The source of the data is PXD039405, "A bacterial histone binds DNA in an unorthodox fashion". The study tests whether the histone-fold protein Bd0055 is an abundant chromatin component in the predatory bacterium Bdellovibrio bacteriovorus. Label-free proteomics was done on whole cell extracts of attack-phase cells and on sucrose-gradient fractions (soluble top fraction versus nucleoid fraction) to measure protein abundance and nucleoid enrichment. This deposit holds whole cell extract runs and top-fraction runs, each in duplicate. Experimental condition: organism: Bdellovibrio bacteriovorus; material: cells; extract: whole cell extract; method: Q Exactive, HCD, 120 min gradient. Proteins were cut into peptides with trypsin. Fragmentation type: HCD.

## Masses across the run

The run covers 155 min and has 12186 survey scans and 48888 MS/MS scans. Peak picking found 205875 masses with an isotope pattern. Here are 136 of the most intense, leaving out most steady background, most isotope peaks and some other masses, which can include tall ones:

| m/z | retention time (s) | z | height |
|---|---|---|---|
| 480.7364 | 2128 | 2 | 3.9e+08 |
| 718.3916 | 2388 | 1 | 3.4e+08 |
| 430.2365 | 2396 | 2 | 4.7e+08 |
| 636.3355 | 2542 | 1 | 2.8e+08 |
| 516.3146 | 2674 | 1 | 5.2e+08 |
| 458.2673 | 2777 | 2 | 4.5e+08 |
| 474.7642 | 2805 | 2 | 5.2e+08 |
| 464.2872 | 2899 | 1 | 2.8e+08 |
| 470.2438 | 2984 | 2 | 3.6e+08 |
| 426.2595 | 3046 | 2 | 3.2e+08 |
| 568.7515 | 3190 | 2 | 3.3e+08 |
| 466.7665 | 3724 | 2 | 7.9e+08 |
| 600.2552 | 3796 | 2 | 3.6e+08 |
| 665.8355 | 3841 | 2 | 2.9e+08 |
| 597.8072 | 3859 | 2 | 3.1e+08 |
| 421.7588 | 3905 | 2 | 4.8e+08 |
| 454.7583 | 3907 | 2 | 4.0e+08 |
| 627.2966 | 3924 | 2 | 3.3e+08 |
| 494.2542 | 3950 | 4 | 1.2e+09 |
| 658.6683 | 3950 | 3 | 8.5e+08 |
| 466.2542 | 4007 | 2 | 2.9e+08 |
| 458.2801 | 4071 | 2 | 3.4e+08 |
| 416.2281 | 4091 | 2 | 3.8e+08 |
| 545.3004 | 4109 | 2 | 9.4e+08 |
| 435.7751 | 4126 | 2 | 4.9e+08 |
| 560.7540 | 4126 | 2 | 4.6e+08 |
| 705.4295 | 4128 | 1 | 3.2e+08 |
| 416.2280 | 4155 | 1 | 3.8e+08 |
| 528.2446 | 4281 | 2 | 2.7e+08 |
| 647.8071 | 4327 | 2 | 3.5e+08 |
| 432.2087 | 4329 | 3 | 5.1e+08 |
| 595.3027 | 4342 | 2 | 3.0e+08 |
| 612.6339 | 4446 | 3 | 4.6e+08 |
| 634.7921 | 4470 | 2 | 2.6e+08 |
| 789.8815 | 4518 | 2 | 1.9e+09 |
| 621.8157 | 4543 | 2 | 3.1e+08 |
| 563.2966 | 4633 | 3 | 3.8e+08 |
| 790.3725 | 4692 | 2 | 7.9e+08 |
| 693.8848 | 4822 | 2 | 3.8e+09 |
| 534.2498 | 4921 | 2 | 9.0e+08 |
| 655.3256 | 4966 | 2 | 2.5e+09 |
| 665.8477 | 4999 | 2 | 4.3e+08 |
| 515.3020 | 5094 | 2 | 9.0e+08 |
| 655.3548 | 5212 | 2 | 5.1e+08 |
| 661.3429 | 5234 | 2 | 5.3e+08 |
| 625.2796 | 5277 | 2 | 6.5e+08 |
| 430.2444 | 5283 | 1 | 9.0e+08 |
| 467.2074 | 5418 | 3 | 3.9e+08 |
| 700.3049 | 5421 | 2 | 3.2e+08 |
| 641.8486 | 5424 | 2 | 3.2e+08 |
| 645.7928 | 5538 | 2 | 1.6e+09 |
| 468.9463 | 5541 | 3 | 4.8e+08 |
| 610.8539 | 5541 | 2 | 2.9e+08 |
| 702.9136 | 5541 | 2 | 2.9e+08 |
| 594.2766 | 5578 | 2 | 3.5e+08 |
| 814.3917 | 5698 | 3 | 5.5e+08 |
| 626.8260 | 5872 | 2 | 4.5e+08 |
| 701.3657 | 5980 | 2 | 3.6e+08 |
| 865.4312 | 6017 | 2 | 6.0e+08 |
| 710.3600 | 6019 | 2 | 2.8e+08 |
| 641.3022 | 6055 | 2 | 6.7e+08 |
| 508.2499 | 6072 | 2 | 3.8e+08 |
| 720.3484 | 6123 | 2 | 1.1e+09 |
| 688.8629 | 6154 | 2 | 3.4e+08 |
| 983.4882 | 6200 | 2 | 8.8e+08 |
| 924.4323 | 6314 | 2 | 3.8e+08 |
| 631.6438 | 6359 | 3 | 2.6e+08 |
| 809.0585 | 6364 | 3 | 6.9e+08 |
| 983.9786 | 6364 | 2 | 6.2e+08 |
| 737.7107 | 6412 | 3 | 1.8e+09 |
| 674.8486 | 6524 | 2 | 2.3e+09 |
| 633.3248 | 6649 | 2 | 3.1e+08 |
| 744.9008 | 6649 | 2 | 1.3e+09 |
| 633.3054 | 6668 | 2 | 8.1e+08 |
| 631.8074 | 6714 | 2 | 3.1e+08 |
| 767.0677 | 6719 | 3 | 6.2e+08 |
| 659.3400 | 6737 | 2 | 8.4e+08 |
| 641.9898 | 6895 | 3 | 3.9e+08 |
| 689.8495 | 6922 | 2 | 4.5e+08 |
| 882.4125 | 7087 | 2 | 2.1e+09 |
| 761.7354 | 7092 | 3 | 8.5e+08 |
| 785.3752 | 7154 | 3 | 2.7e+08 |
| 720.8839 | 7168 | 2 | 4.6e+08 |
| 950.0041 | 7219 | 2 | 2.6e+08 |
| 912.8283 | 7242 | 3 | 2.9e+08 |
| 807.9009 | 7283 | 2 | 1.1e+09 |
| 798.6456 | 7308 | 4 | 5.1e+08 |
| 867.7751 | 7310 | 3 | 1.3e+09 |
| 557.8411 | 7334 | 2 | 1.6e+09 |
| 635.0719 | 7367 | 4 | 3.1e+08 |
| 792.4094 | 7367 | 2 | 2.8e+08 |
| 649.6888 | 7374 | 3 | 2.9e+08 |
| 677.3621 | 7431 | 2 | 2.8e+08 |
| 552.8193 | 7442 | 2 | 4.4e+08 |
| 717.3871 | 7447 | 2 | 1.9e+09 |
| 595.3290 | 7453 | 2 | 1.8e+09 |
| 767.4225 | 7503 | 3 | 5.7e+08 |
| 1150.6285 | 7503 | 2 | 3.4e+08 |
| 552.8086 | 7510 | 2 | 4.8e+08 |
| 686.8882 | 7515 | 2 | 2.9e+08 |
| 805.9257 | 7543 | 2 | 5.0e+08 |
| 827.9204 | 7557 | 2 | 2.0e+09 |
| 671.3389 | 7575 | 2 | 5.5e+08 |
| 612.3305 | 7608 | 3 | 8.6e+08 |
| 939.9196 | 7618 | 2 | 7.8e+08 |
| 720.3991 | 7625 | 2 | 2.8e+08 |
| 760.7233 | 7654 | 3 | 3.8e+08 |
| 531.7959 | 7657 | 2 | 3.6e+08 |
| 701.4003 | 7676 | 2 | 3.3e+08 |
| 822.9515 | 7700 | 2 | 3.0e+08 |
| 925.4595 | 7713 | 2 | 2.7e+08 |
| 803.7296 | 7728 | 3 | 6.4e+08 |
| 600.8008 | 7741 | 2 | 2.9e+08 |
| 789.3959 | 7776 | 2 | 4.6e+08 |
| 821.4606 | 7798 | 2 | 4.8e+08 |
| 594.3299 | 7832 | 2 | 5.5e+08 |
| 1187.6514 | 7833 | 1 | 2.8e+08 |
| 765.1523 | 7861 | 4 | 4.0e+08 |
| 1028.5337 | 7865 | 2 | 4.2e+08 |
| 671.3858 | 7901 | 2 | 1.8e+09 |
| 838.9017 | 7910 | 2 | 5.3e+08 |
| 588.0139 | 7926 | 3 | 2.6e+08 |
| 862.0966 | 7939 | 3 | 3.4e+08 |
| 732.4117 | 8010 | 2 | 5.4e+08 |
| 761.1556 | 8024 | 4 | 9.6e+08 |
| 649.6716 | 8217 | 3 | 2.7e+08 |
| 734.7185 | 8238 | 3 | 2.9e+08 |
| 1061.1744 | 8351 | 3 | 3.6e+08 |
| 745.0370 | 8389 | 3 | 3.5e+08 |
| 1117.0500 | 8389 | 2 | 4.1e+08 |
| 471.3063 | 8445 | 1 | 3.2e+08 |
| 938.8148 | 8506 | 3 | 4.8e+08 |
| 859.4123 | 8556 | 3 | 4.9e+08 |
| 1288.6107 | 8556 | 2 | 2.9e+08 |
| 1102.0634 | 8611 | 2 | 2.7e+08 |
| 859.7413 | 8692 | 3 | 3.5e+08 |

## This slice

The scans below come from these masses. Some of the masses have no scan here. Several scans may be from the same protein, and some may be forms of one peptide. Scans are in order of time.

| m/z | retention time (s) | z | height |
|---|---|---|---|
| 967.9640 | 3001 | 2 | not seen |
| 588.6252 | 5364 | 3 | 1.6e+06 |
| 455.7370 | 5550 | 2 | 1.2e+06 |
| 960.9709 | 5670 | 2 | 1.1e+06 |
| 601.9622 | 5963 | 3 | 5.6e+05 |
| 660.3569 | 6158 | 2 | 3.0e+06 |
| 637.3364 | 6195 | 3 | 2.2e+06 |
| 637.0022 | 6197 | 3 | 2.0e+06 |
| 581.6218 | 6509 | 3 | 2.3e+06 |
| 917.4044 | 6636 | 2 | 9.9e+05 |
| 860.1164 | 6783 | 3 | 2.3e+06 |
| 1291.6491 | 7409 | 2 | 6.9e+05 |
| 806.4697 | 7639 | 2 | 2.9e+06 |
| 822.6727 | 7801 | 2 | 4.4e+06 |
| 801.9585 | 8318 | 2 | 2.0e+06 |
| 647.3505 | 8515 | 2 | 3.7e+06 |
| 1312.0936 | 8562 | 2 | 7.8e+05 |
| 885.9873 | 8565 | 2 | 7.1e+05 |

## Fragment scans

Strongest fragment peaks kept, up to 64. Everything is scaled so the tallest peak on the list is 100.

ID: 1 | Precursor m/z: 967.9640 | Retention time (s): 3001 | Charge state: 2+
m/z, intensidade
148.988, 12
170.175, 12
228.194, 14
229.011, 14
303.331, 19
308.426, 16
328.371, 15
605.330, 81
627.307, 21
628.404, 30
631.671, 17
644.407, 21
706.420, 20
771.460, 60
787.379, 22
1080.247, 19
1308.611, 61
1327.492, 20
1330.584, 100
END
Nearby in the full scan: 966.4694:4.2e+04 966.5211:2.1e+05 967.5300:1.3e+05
Assignments: none
Interpretation: no reliable match

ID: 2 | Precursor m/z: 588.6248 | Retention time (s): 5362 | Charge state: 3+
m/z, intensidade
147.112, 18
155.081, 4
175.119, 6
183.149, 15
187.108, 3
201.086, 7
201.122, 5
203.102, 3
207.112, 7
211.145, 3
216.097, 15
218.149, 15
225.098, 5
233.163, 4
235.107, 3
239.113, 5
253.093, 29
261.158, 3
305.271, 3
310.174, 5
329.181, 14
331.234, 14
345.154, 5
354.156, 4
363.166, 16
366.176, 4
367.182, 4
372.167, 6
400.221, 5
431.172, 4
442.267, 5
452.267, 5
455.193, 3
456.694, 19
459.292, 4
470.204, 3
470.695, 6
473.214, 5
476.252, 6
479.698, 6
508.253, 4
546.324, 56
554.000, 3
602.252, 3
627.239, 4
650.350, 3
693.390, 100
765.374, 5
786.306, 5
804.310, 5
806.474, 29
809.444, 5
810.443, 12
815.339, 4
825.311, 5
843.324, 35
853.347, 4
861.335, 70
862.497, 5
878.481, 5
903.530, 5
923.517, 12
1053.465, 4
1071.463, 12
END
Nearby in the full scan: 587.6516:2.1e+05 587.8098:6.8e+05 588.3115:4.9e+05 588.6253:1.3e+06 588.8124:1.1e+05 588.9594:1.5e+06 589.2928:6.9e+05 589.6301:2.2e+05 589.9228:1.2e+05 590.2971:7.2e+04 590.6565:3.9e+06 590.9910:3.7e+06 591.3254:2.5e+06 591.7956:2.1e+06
Assignments: 693.390 y6 | 861.335 b8 | 546.324 y5 | 843.324 b8-H2O | 806.474 y7 | 147.112 y1 | 363.166 int. FSQ | 218.149 y2 | 216.097 int. SQ | 183.149 int. PL-CO | 331.234 y3 | 329.181 int. SQL | 1071.463 b10 | 207.112 a2 | 479.698 b9^2 | 476.252 int. LFSQ | 372.167 b3 | 470.695 b9-H2O^2 | 239.113 int. HT | 345.154 int. FSQ-H2O | 452.267 y8^2 | 473.214 b4 | 765.374 y14^2 | 804.310 b7 | 786.306 b7-H2O | 442.267 y4-NH3 | 225.098 int. SH | 201.122 y2-NH3 | 903.530 y8 | 400.221 int. SQLA | 233.163 int. LF-CO | 1053.465 b10-H2O | 155.081 int. GP | 354.156 b3-H2O | 431.172 b8^2 | 459.292 y4 | 235.107 b2 | 602.252 b5 | 211.145 int. PL | 261.158 int. LF
Interpretation: FSHTESDGPLFSQLAK (confident)

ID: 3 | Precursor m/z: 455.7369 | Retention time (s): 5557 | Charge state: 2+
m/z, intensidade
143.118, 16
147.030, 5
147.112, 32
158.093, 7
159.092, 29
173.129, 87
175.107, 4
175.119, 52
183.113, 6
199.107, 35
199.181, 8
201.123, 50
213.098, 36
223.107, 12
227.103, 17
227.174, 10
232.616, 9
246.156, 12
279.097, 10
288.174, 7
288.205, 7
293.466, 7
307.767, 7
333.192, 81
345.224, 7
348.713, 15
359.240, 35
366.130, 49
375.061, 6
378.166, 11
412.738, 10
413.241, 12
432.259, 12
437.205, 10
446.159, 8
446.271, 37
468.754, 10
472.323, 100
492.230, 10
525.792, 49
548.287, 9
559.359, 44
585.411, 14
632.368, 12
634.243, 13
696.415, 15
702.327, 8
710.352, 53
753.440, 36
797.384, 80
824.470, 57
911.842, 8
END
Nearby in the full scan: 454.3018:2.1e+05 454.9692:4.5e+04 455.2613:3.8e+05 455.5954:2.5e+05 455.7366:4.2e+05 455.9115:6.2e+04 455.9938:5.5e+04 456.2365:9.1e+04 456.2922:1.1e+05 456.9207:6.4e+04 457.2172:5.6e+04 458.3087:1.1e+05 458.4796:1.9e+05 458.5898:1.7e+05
Assignments: 173.129 a2 | 333.192 y2 | 797.384 y6 | 710.352 y5 | 201.123 b2 | 366.130 int. SYD | 147.112 y1 | 159.092 Imm-W | 432.259 y3 | 378.166 int. YDV | 183.113 b2-H2O
Interpretation: LSYDVWK (confident)
Likely also present: LSLPEAGHLTGLR (3+, m/z 455.26): 175.119 y1 | 288.205 y2 | 345.224 y3 | 446.271 y4 | 559.359 y5 | 696.415 y6 | 753.440 y7 | 824.470 y8

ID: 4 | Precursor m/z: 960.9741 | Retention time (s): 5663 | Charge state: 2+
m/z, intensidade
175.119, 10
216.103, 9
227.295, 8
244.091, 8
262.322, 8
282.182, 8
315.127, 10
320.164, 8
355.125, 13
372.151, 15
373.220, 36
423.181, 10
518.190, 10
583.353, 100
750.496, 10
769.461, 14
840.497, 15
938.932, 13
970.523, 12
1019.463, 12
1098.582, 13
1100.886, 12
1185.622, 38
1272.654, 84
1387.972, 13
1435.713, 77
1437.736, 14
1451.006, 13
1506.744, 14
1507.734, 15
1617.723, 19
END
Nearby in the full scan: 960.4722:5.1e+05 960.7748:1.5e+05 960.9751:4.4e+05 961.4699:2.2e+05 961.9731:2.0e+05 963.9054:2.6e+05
Assignments: 583.353 y5 | 1272.654 y12 | 1435.713 y13 | 1185.622 y11 | 373.220 y3 | 372.151 int. GNEA | 840.497 y8 | 1506.744 y14 | 769.461 y7 | 1098.582 y10 | 175.119 y1 | 244.091 int. NE
Interpretation: IGNEAYSSEEASVPLPTR as its M+1 isotope (confident)

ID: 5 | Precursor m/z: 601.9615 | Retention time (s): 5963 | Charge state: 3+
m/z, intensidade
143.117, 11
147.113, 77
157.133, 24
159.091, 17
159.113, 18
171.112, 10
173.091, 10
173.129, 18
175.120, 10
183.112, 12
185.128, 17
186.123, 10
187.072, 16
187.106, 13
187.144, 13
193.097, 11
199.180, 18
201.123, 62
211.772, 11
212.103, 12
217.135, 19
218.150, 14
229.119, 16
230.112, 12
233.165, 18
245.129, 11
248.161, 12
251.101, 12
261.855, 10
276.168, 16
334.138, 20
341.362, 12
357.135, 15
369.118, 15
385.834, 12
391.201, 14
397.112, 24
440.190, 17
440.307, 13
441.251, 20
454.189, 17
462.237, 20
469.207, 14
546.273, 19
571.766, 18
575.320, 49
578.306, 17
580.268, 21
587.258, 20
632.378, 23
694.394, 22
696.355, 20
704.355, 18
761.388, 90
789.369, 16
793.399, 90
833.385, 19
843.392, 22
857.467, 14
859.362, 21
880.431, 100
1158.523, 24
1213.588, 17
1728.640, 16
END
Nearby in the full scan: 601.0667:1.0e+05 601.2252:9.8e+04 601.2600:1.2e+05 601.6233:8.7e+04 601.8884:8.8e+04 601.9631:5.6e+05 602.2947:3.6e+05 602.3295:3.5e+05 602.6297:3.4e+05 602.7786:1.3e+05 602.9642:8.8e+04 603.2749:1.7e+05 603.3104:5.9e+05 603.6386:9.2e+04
Assignments: 880.431 y8 | 793.399 y7 | 761.388 b7 | 147.113 y1 | 575.320 b5 | 1158.523 y10 | 334.138 int. FDA | 462.237 b4 | 441.251 y3 | 578.306 y4 | 276.168 b2 | 391.201 b3
Interpretation: KFDAIADYSGASHFFK (confident)

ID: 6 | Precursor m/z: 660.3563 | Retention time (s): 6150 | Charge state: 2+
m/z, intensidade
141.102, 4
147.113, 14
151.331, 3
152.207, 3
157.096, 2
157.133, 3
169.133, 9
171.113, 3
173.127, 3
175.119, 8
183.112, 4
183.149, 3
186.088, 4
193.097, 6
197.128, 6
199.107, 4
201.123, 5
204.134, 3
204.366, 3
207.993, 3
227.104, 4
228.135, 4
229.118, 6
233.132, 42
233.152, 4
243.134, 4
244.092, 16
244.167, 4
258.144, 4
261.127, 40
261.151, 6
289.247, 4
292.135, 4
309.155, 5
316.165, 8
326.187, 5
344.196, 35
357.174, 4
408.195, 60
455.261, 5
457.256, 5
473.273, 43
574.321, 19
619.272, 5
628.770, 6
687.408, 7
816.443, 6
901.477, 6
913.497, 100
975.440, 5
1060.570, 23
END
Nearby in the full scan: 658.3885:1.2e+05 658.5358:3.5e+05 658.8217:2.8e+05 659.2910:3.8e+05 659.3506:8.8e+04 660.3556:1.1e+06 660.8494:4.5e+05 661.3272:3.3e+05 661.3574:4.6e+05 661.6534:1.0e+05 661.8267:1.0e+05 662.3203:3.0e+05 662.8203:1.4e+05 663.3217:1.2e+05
Assignments: none
Interpretation: unassigned
Part of the spectrum fits: M[Oxidation]LFPEITPTQK (2+, m/z 660.85): 147.113 y1 | 261.127 b2 | 408.195 b3 | 473.273 y4 | 574.321 y5 | 687.408 y6 | 816.443 y7 | 913.497 y8 | 1060.570 y9

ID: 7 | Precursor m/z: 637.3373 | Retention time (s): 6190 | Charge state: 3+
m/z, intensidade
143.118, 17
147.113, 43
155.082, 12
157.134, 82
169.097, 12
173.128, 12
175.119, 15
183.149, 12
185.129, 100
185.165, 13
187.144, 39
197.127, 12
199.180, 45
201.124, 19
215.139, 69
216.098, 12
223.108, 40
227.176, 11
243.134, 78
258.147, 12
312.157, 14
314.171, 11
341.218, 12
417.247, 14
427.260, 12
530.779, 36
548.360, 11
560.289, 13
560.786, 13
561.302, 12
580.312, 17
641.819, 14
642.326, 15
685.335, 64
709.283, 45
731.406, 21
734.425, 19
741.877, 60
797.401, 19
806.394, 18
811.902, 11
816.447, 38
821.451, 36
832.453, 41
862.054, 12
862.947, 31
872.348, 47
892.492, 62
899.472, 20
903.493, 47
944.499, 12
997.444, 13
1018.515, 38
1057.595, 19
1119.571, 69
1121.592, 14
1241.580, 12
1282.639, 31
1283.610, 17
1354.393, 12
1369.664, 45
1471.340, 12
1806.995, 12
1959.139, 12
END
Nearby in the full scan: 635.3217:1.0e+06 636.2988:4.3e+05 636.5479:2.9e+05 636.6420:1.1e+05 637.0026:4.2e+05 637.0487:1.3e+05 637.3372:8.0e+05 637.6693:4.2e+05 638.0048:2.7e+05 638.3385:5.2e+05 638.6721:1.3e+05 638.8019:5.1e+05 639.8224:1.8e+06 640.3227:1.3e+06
Assignments: 185.129 b2 | 157.134 a2 | 243.134 int. LE | 215.139 int. LE-CO | 1119.571 y10 | 685.335 y12^2 | 741.877 y13^2 | 903.493 y8 | 1369.664 y12 | 147.113 y1 | 832.453 y7 | 1018.515 y9 | 862.947 y15^2 | 1282.639 y11 | 731.406 y6 | 797.401 y14-H2O^2 | 201.124 int. LS | 806.394 y14^2 | 642.326 y11^2 iso1 | 641.819 y11^2 | 560.786 y10^2 iso1 | 560.289 y10^2 | 427.260 b4 | 258.147 y2-H2O | 561.302 y4 | 173.128 int. LS-CO | 314.171 int. ALE
Interpretation: LALELSYTDATGLREEK as its M+1 isotope (confident)

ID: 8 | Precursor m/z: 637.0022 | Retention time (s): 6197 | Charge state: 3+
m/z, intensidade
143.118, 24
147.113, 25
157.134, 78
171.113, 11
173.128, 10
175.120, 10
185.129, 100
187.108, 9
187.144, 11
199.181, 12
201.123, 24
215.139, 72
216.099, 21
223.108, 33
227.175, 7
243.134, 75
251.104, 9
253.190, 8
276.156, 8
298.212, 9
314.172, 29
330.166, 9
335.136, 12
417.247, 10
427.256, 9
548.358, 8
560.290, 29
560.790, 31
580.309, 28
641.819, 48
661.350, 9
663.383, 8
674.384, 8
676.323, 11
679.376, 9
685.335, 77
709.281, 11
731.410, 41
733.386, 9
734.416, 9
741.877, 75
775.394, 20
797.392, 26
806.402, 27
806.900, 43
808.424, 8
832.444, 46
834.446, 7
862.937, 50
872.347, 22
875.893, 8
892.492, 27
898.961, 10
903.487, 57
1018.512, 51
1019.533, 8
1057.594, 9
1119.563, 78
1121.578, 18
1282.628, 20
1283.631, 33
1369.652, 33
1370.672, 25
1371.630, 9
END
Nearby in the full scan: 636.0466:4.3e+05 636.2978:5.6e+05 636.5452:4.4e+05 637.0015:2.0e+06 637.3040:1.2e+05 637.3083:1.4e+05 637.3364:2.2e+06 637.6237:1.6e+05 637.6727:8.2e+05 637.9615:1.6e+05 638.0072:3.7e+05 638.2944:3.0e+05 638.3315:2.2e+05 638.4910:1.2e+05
Assignments: 185.129 b2 | 157.134 a2 | 1119.563 y10 | 685.335 y12^2 | 243.134 int. LE | 741.877 y13^2 | 215.139 int. LE-CO | 903.487 y8 | 1018.512 y9 | 862.937 y15^2 | 641.819 y11^2 | 832.444 y7 | 806.900 y14^2 iso1 | 731.410 y6 | 223.108 int. SY-CO | 1369.652 y12 | 560.790 y10^2 iso1 | 560.290 y10^2 | 314.172 int. ALE | 806.402 y14^2 | 797.392 y14-H2O^2 | 147.113 y1 | 201.123 int. LS | 143.118 int. GL-CO | 1282.628 y11 | 676.323 y12-H2O^2 | 171.113 int. GL | 173.128 int. LS-CO | 251.104 int. SY | 298.212 b3 | 427.256 b4 | 330.166 int. ELS | 276.156 y2 | 674.384 y5 | 808.424 b15-H2O^2
Interpretation: LALELSYTDATGLREEK (confident)

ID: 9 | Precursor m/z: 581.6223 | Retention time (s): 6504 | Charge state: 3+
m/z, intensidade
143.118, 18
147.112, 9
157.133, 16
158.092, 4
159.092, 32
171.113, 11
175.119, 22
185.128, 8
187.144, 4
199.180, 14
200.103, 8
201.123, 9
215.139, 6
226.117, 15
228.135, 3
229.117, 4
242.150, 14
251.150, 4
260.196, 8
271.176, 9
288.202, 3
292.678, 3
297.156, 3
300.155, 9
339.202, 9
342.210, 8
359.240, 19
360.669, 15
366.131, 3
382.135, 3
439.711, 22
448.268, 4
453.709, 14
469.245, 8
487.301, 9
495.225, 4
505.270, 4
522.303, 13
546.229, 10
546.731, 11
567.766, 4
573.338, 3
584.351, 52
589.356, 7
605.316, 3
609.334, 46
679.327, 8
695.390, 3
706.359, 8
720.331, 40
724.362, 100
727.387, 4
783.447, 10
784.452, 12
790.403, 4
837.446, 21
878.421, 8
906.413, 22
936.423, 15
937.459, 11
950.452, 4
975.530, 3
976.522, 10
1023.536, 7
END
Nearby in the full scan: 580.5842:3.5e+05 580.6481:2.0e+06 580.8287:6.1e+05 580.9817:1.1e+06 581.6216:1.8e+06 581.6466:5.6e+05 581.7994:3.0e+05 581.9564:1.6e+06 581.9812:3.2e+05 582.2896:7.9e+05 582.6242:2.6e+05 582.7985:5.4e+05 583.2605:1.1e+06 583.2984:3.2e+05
Assignments: 724.362 y6 | 609.334 y5 | 720.331 b6 | 159.092 Imm-W | 906.413 b7 | 175.119 y1 | 837.446 y7 | 359.240 y3 | 157.133 int. AL-CO | 360.669 b6^2 | 226.117 b2 | 453.709 b7^2 | 242.150 int. QL | 522.303 y4 | 201.123 int. ID-CO | 339.202 b3 | 271.176 y2-NH3 | 185.128 int. AL | 878.421 a7 | 342.210 y3-NH3 | 706.359 y6-H2O | 1023.536 y8 | 229.117 int. ID | 505.270 y4-NH3 | 567.766 b9^2 | 158.092 y1-NH3 | 251.150 int. LH | 288.202 y2 | 366.131 int. DSY | 382.135 int. HED
Interpretation: PQLHEDWIDSYALR (probable)

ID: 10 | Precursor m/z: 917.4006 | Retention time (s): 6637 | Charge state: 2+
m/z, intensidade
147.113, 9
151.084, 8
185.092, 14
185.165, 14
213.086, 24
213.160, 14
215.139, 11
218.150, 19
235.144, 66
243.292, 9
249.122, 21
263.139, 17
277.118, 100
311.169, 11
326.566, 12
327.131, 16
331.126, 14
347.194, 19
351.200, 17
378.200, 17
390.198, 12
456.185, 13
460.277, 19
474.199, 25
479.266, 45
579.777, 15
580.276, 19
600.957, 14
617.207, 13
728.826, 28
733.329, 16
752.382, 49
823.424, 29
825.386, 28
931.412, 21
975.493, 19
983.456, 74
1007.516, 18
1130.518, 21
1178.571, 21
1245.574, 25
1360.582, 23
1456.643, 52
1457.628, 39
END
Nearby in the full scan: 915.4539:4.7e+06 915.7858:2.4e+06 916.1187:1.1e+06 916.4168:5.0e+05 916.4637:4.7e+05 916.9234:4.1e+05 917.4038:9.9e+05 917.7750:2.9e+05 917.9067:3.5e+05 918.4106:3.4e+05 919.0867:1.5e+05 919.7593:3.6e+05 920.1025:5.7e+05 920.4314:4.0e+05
Assignments: 983.456 y8 | 235.144 a2 | 1456.643 y12 | 752.382 y6 | 823.424 y7 | 728.826 y12^2 | 474.199 int. PDNF | 1130.518 y9 | 218.150 y2 | 347.194 y3 | 460.277 y4 | 263.139 b2 | 327.131 int. PDN | 147.113 y1
Interpretation: VYDPDNFC[Carbamidomethyl]AYEIEAK (confident)

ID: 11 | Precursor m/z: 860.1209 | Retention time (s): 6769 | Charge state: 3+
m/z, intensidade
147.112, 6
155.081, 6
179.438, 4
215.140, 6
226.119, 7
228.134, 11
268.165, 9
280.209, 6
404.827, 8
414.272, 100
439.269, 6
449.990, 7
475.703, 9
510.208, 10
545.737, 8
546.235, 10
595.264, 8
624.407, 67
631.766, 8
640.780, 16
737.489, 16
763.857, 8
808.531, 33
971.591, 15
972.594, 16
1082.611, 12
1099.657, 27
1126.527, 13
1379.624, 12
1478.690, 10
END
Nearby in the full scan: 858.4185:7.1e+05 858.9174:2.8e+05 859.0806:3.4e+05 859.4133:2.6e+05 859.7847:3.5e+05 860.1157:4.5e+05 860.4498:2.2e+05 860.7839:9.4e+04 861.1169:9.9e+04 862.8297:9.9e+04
Assignments: 414.272 y4 | 624.407 y6 | 808.531 y8 | 1099.657 y10 | 972.594 y9 iso1 | 640.780 b13^2 | 737.489 y7 | 971.591 y9 | 1082.611 y10-NH3 | 1379.624 b14 | 228.134 int. VQ | 1478.690 b15 | 268.165 int. LPG | 631.766 b13-H2O^2 | 226.119 b3-H2O | 147.112 y1 | 155.081 b2-H2O
Interpretation: ATAPSPHQNSSDSVVQYAIPLPGLK as its M+1 isotope (probable)

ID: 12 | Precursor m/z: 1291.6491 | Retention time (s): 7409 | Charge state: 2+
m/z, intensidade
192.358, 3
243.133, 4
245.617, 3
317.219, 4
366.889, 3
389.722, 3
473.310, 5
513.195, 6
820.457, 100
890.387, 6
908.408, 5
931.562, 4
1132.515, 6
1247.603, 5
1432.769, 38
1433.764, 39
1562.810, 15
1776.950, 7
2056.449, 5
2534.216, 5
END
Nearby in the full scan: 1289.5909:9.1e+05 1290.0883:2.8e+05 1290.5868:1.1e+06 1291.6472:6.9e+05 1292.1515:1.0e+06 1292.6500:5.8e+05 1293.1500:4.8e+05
Assignments: 820.457 y8 | 1433.764 y14 iso1 | 1432.769 y14 | 890.387 b8-H2O | 1132.515 b10-H2O | 473.310 y5 | 908.408 b8 | 243.133 b2 | 317.219 y3
Interpretation: IEGQDTYTIEPESVTVPSYGVGLK (probable)

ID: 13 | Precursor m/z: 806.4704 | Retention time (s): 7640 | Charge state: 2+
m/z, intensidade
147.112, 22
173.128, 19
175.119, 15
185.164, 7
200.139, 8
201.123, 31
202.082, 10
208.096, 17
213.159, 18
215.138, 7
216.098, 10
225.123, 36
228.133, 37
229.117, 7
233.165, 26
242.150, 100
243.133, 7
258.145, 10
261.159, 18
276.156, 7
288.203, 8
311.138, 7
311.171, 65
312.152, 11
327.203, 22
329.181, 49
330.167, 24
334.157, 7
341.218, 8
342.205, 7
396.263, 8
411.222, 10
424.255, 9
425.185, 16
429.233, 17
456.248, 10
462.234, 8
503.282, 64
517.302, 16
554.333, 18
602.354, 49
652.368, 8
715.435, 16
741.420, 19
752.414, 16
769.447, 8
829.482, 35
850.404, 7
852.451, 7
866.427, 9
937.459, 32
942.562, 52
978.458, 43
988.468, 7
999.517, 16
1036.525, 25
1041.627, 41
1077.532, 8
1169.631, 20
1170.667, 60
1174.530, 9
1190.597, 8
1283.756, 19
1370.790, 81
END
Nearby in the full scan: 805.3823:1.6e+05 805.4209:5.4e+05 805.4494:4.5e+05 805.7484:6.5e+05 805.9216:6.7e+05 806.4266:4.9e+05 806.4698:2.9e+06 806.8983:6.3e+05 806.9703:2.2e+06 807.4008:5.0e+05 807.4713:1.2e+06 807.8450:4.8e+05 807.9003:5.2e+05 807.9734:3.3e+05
Assignments: 242.150 b2 | 1370.790 y12 | 311.171 b3-H2O | 503.282 y4 | 1170.667 y10 | 942.562 y8 | 329.181 b3 | 602.354 y5 | 1041.627 y9 | 228.133 int. LN | 225.123 b2-NH3 | 829.482 y7 | 201.123 int. SI | 330.167 int. SIE | 327.203 int. VLN | 147.112 y1 | 1283.756 y11 | 173.128 int. SI-CO | 741.420 y13-NH3^2 | 213.159 int. VL | 429.233 int. SIEV | 715.435 y6 | 312.152 b3-NH3 | 258.145 y2-H2O | 456.248 int. EVLN | 216.098 int. QS | 424.255 b4-H2O | 652.368 b6-H2O | 200.139 int. LN-CO | 341.218 int. LNI | 215.138 int. IE-CO | 243.133 int. IE | 276.156 y2 | 342.205 int. IEV | 185.164 int. VL-CO | 229.117 int. EV
Interpretation: LQSIEVLNIVNIEK (confident)
Likely also present: LFSNLVADAYLEGAK (2+, m/z 805.93): 261.159 b2 | 462.234 b4 | 517.302 y5 | 866.427 y8 | 937.459 y9 | 1036.525 y10

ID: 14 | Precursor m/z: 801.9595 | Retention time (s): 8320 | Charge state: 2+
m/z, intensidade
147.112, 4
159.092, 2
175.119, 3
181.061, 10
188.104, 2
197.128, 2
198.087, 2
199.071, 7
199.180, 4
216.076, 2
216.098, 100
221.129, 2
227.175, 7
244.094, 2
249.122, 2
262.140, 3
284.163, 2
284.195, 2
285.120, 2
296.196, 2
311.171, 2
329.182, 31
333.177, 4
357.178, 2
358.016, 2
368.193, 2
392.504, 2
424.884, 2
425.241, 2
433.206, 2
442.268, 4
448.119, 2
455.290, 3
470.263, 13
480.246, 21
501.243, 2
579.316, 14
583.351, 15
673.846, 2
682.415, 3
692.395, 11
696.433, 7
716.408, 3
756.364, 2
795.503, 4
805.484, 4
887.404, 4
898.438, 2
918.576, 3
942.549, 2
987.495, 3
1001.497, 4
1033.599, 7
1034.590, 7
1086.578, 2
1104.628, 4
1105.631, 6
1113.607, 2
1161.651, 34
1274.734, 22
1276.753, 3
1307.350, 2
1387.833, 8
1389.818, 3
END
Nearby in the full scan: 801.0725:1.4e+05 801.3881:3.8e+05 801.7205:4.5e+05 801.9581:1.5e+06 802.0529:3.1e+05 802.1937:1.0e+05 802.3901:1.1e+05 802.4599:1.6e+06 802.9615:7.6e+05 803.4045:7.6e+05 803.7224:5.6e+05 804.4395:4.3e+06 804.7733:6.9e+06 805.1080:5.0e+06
Assignments: 216.098 b2 | 1161.651 y11 | 329.182 b3 | 1274.734 y12 | 480.246 y4 | 579.316 y5 | 692.395 y6 | 1387.833 y13 | 227.175 int. IL | 1033.599 y9 | 199.071 b2-NH3 | 147.112 y1 | 333.177 y3 | 805.484 y7 | 199.180 int. IL-CO | 442.268 b4 | 1104.628 y10 | 918.576 y8 | 455.290 int. DLIL | 262.140 y2 | 244.094 int. GAD | 357.178 int. LGAD | 433.206 int. VFAD | 311.171 b3-H2O | 425.241 b4-NH3 | 188.104 a2 | 198.087 b2-H2O | 284.195 int. ILG
Interpretation: SQILGADLILVFADK (confident)

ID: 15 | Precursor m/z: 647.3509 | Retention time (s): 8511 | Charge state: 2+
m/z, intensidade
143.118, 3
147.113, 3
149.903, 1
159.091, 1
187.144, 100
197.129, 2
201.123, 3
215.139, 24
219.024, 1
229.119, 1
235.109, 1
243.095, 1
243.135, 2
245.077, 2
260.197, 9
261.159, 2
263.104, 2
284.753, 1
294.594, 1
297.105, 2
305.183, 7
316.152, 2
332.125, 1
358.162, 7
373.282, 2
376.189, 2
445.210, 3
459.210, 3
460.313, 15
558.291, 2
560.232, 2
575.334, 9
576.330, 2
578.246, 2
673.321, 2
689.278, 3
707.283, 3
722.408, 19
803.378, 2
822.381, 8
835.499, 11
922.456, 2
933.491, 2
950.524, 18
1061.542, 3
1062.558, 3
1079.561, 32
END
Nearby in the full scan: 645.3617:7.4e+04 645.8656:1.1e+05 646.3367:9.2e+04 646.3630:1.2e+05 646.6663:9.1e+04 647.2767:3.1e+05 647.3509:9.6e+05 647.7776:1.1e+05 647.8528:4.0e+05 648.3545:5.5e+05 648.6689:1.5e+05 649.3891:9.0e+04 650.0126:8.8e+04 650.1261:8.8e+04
Assignments: 187.144 a2 | 1079.561 y9 | 215.139 b2 | 722.408 y6 | 950.524 y8 | 460.313 y4 | 835.499 y7 | 575.334 y5 | 260.197 y2 | 358.162 int. LED | 147.113 y1 | 459.210 b4 | 1061.542 y9-H2O | 201.123 int. SI | 197.129 b2-H2O | 376.189 int. DLF | 373.282 y3 | 261.159 int. LF | 933.491 y8-NH3 | 245.077 int. ED | 316.152 int. DSI | 243.135 int. LE | 263.104 int. FD | 229.119 int. DL | 235.109 int. FD-CO
Interpretation: TLEDLFDSILK (confident)

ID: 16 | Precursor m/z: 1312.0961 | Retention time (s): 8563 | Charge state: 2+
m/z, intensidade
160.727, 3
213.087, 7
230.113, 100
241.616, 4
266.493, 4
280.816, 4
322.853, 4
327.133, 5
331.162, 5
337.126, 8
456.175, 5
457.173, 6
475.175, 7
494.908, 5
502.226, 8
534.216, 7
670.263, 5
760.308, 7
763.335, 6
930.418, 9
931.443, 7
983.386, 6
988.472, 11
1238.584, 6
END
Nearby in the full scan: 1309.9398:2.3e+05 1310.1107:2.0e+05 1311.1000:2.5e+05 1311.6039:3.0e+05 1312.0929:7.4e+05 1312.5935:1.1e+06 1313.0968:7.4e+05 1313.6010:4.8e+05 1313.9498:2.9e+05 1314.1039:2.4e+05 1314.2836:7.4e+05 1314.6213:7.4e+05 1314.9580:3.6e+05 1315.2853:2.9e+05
Assignments: none
Interpretation: none found

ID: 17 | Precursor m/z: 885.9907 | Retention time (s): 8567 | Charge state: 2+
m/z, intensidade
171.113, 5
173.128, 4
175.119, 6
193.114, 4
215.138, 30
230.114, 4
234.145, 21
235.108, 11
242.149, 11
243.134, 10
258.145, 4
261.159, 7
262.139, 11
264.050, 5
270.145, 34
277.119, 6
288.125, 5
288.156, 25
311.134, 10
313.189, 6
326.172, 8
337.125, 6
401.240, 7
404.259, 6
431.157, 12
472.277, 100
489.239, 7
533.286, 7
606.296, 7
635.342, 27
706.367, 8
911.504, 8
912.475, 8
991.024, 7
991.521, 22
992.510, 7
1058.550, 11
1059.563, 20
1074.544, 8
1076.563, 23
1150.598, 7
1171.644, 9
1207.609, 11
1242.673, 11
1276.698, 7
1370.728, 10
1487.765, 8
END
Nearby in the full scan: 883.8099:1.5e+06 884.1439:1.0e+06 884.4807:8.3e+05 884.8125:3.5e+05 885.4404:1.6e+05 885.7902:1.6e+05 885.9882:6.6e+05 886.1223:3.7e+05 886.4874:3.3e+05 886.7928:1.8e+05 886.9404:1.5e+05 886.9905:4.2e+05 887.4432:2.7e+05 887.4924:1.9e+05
Assignments: 472.277 y4 | 270.145 b3-H2O | 635.342 y5 | 288.156 b3 | 1058.550 y8 | 1242.673 y10 | 262.139 y2 | 242.149 int. IQ | 1370.728 y11 | 1171.644 y9 | 326.172 int. PID | 911.504 y7 | 489.239 int. YPID | 401.240 b4 | 261.159 int. LF | 313.189 int. IQA
Interpretation: SSLIQALFYLYPIDK (confident)

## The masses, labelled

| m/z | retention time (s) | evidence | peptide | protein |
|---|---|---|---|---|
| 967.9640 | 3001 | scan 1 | unassigned | - |
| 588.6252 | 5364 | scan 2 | FSHTESDGPLFSQLAK | cyaA10 |
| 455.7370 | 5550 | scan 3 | LSYDVWK | Outer membrane protein beta-barrel domain-containing protein (Q6MPT5) |
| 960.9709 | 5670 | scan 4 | IGNEAYSSEEASVPLPTR as its M+1 isotope | cyaA10 |
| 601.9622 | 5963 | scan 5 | KFDAIADYSGASHFFK | cyaA10 |
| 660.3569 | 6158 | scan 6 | unassigned | - |
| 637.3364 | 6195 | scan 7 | LALELSYTDATGLREEK as its M+1 isotope | Outer membrane protein beta-barrel domain-containing protein (Q6MPT5) |
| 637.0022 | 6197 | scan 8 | LALELSYTDATGLREEK | Outer membrane protein beta-barrel domain-containing protein (Q6MPT5) |
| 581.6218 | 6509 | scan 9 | PQLHEDWIDSYALR | pcnB |
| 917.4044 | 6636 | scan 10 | VYDPDNFC[Carbamidomethyl]AYEIEAK | cyaA10 |
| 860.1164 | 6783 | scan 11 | ATAPSPHQNSSDSVVQYAIPLPGLK as its M+1 isotope | cyaA10 |
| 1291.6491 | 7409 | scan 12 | IEGQDTYTIEPESVTVPSYGVGLK | Outer membrane protein beta-barrel domain-containing protein (Q6MPT5) |
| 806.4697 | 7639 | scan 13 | LQSIEVLNIVNIEK | cyaA10 |
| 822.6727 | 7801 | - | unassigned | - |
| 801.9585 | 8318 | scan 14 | SQILGADLILVFADK | Outer membrane protein beta-barrel domain-containing protein (Q6MPT5) |
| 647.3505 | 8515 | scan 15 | TLEDLFDSILK | cyaA10 |
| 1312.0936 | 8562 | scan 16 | unassigned | - |
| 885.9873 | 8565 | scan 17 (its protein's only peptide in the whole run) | SSLIQALFYLYPIDK | ABC-type multidrug transporter with fused ATPase and permease domains (Q6MK68) (rests on one peptide) |

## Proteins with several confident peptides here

- Scans 2, 4, 5, 10, 11, 13 and 15: 7 peptides of Putative adenylate cyclase (cyaA10, Q6MJU7). These scans cover residues 68-146, 167-177 and 248-272 of its 455 residues.
- Scans 3, 7, 8, 12 and 14: 4 peptides of Outer membrane protein beta-barrel domain-containing protein (Bd0756, Q6MPT5). These scans cover residues 61-77, 91-105, 128-151 and 162-168 of its 190 residues.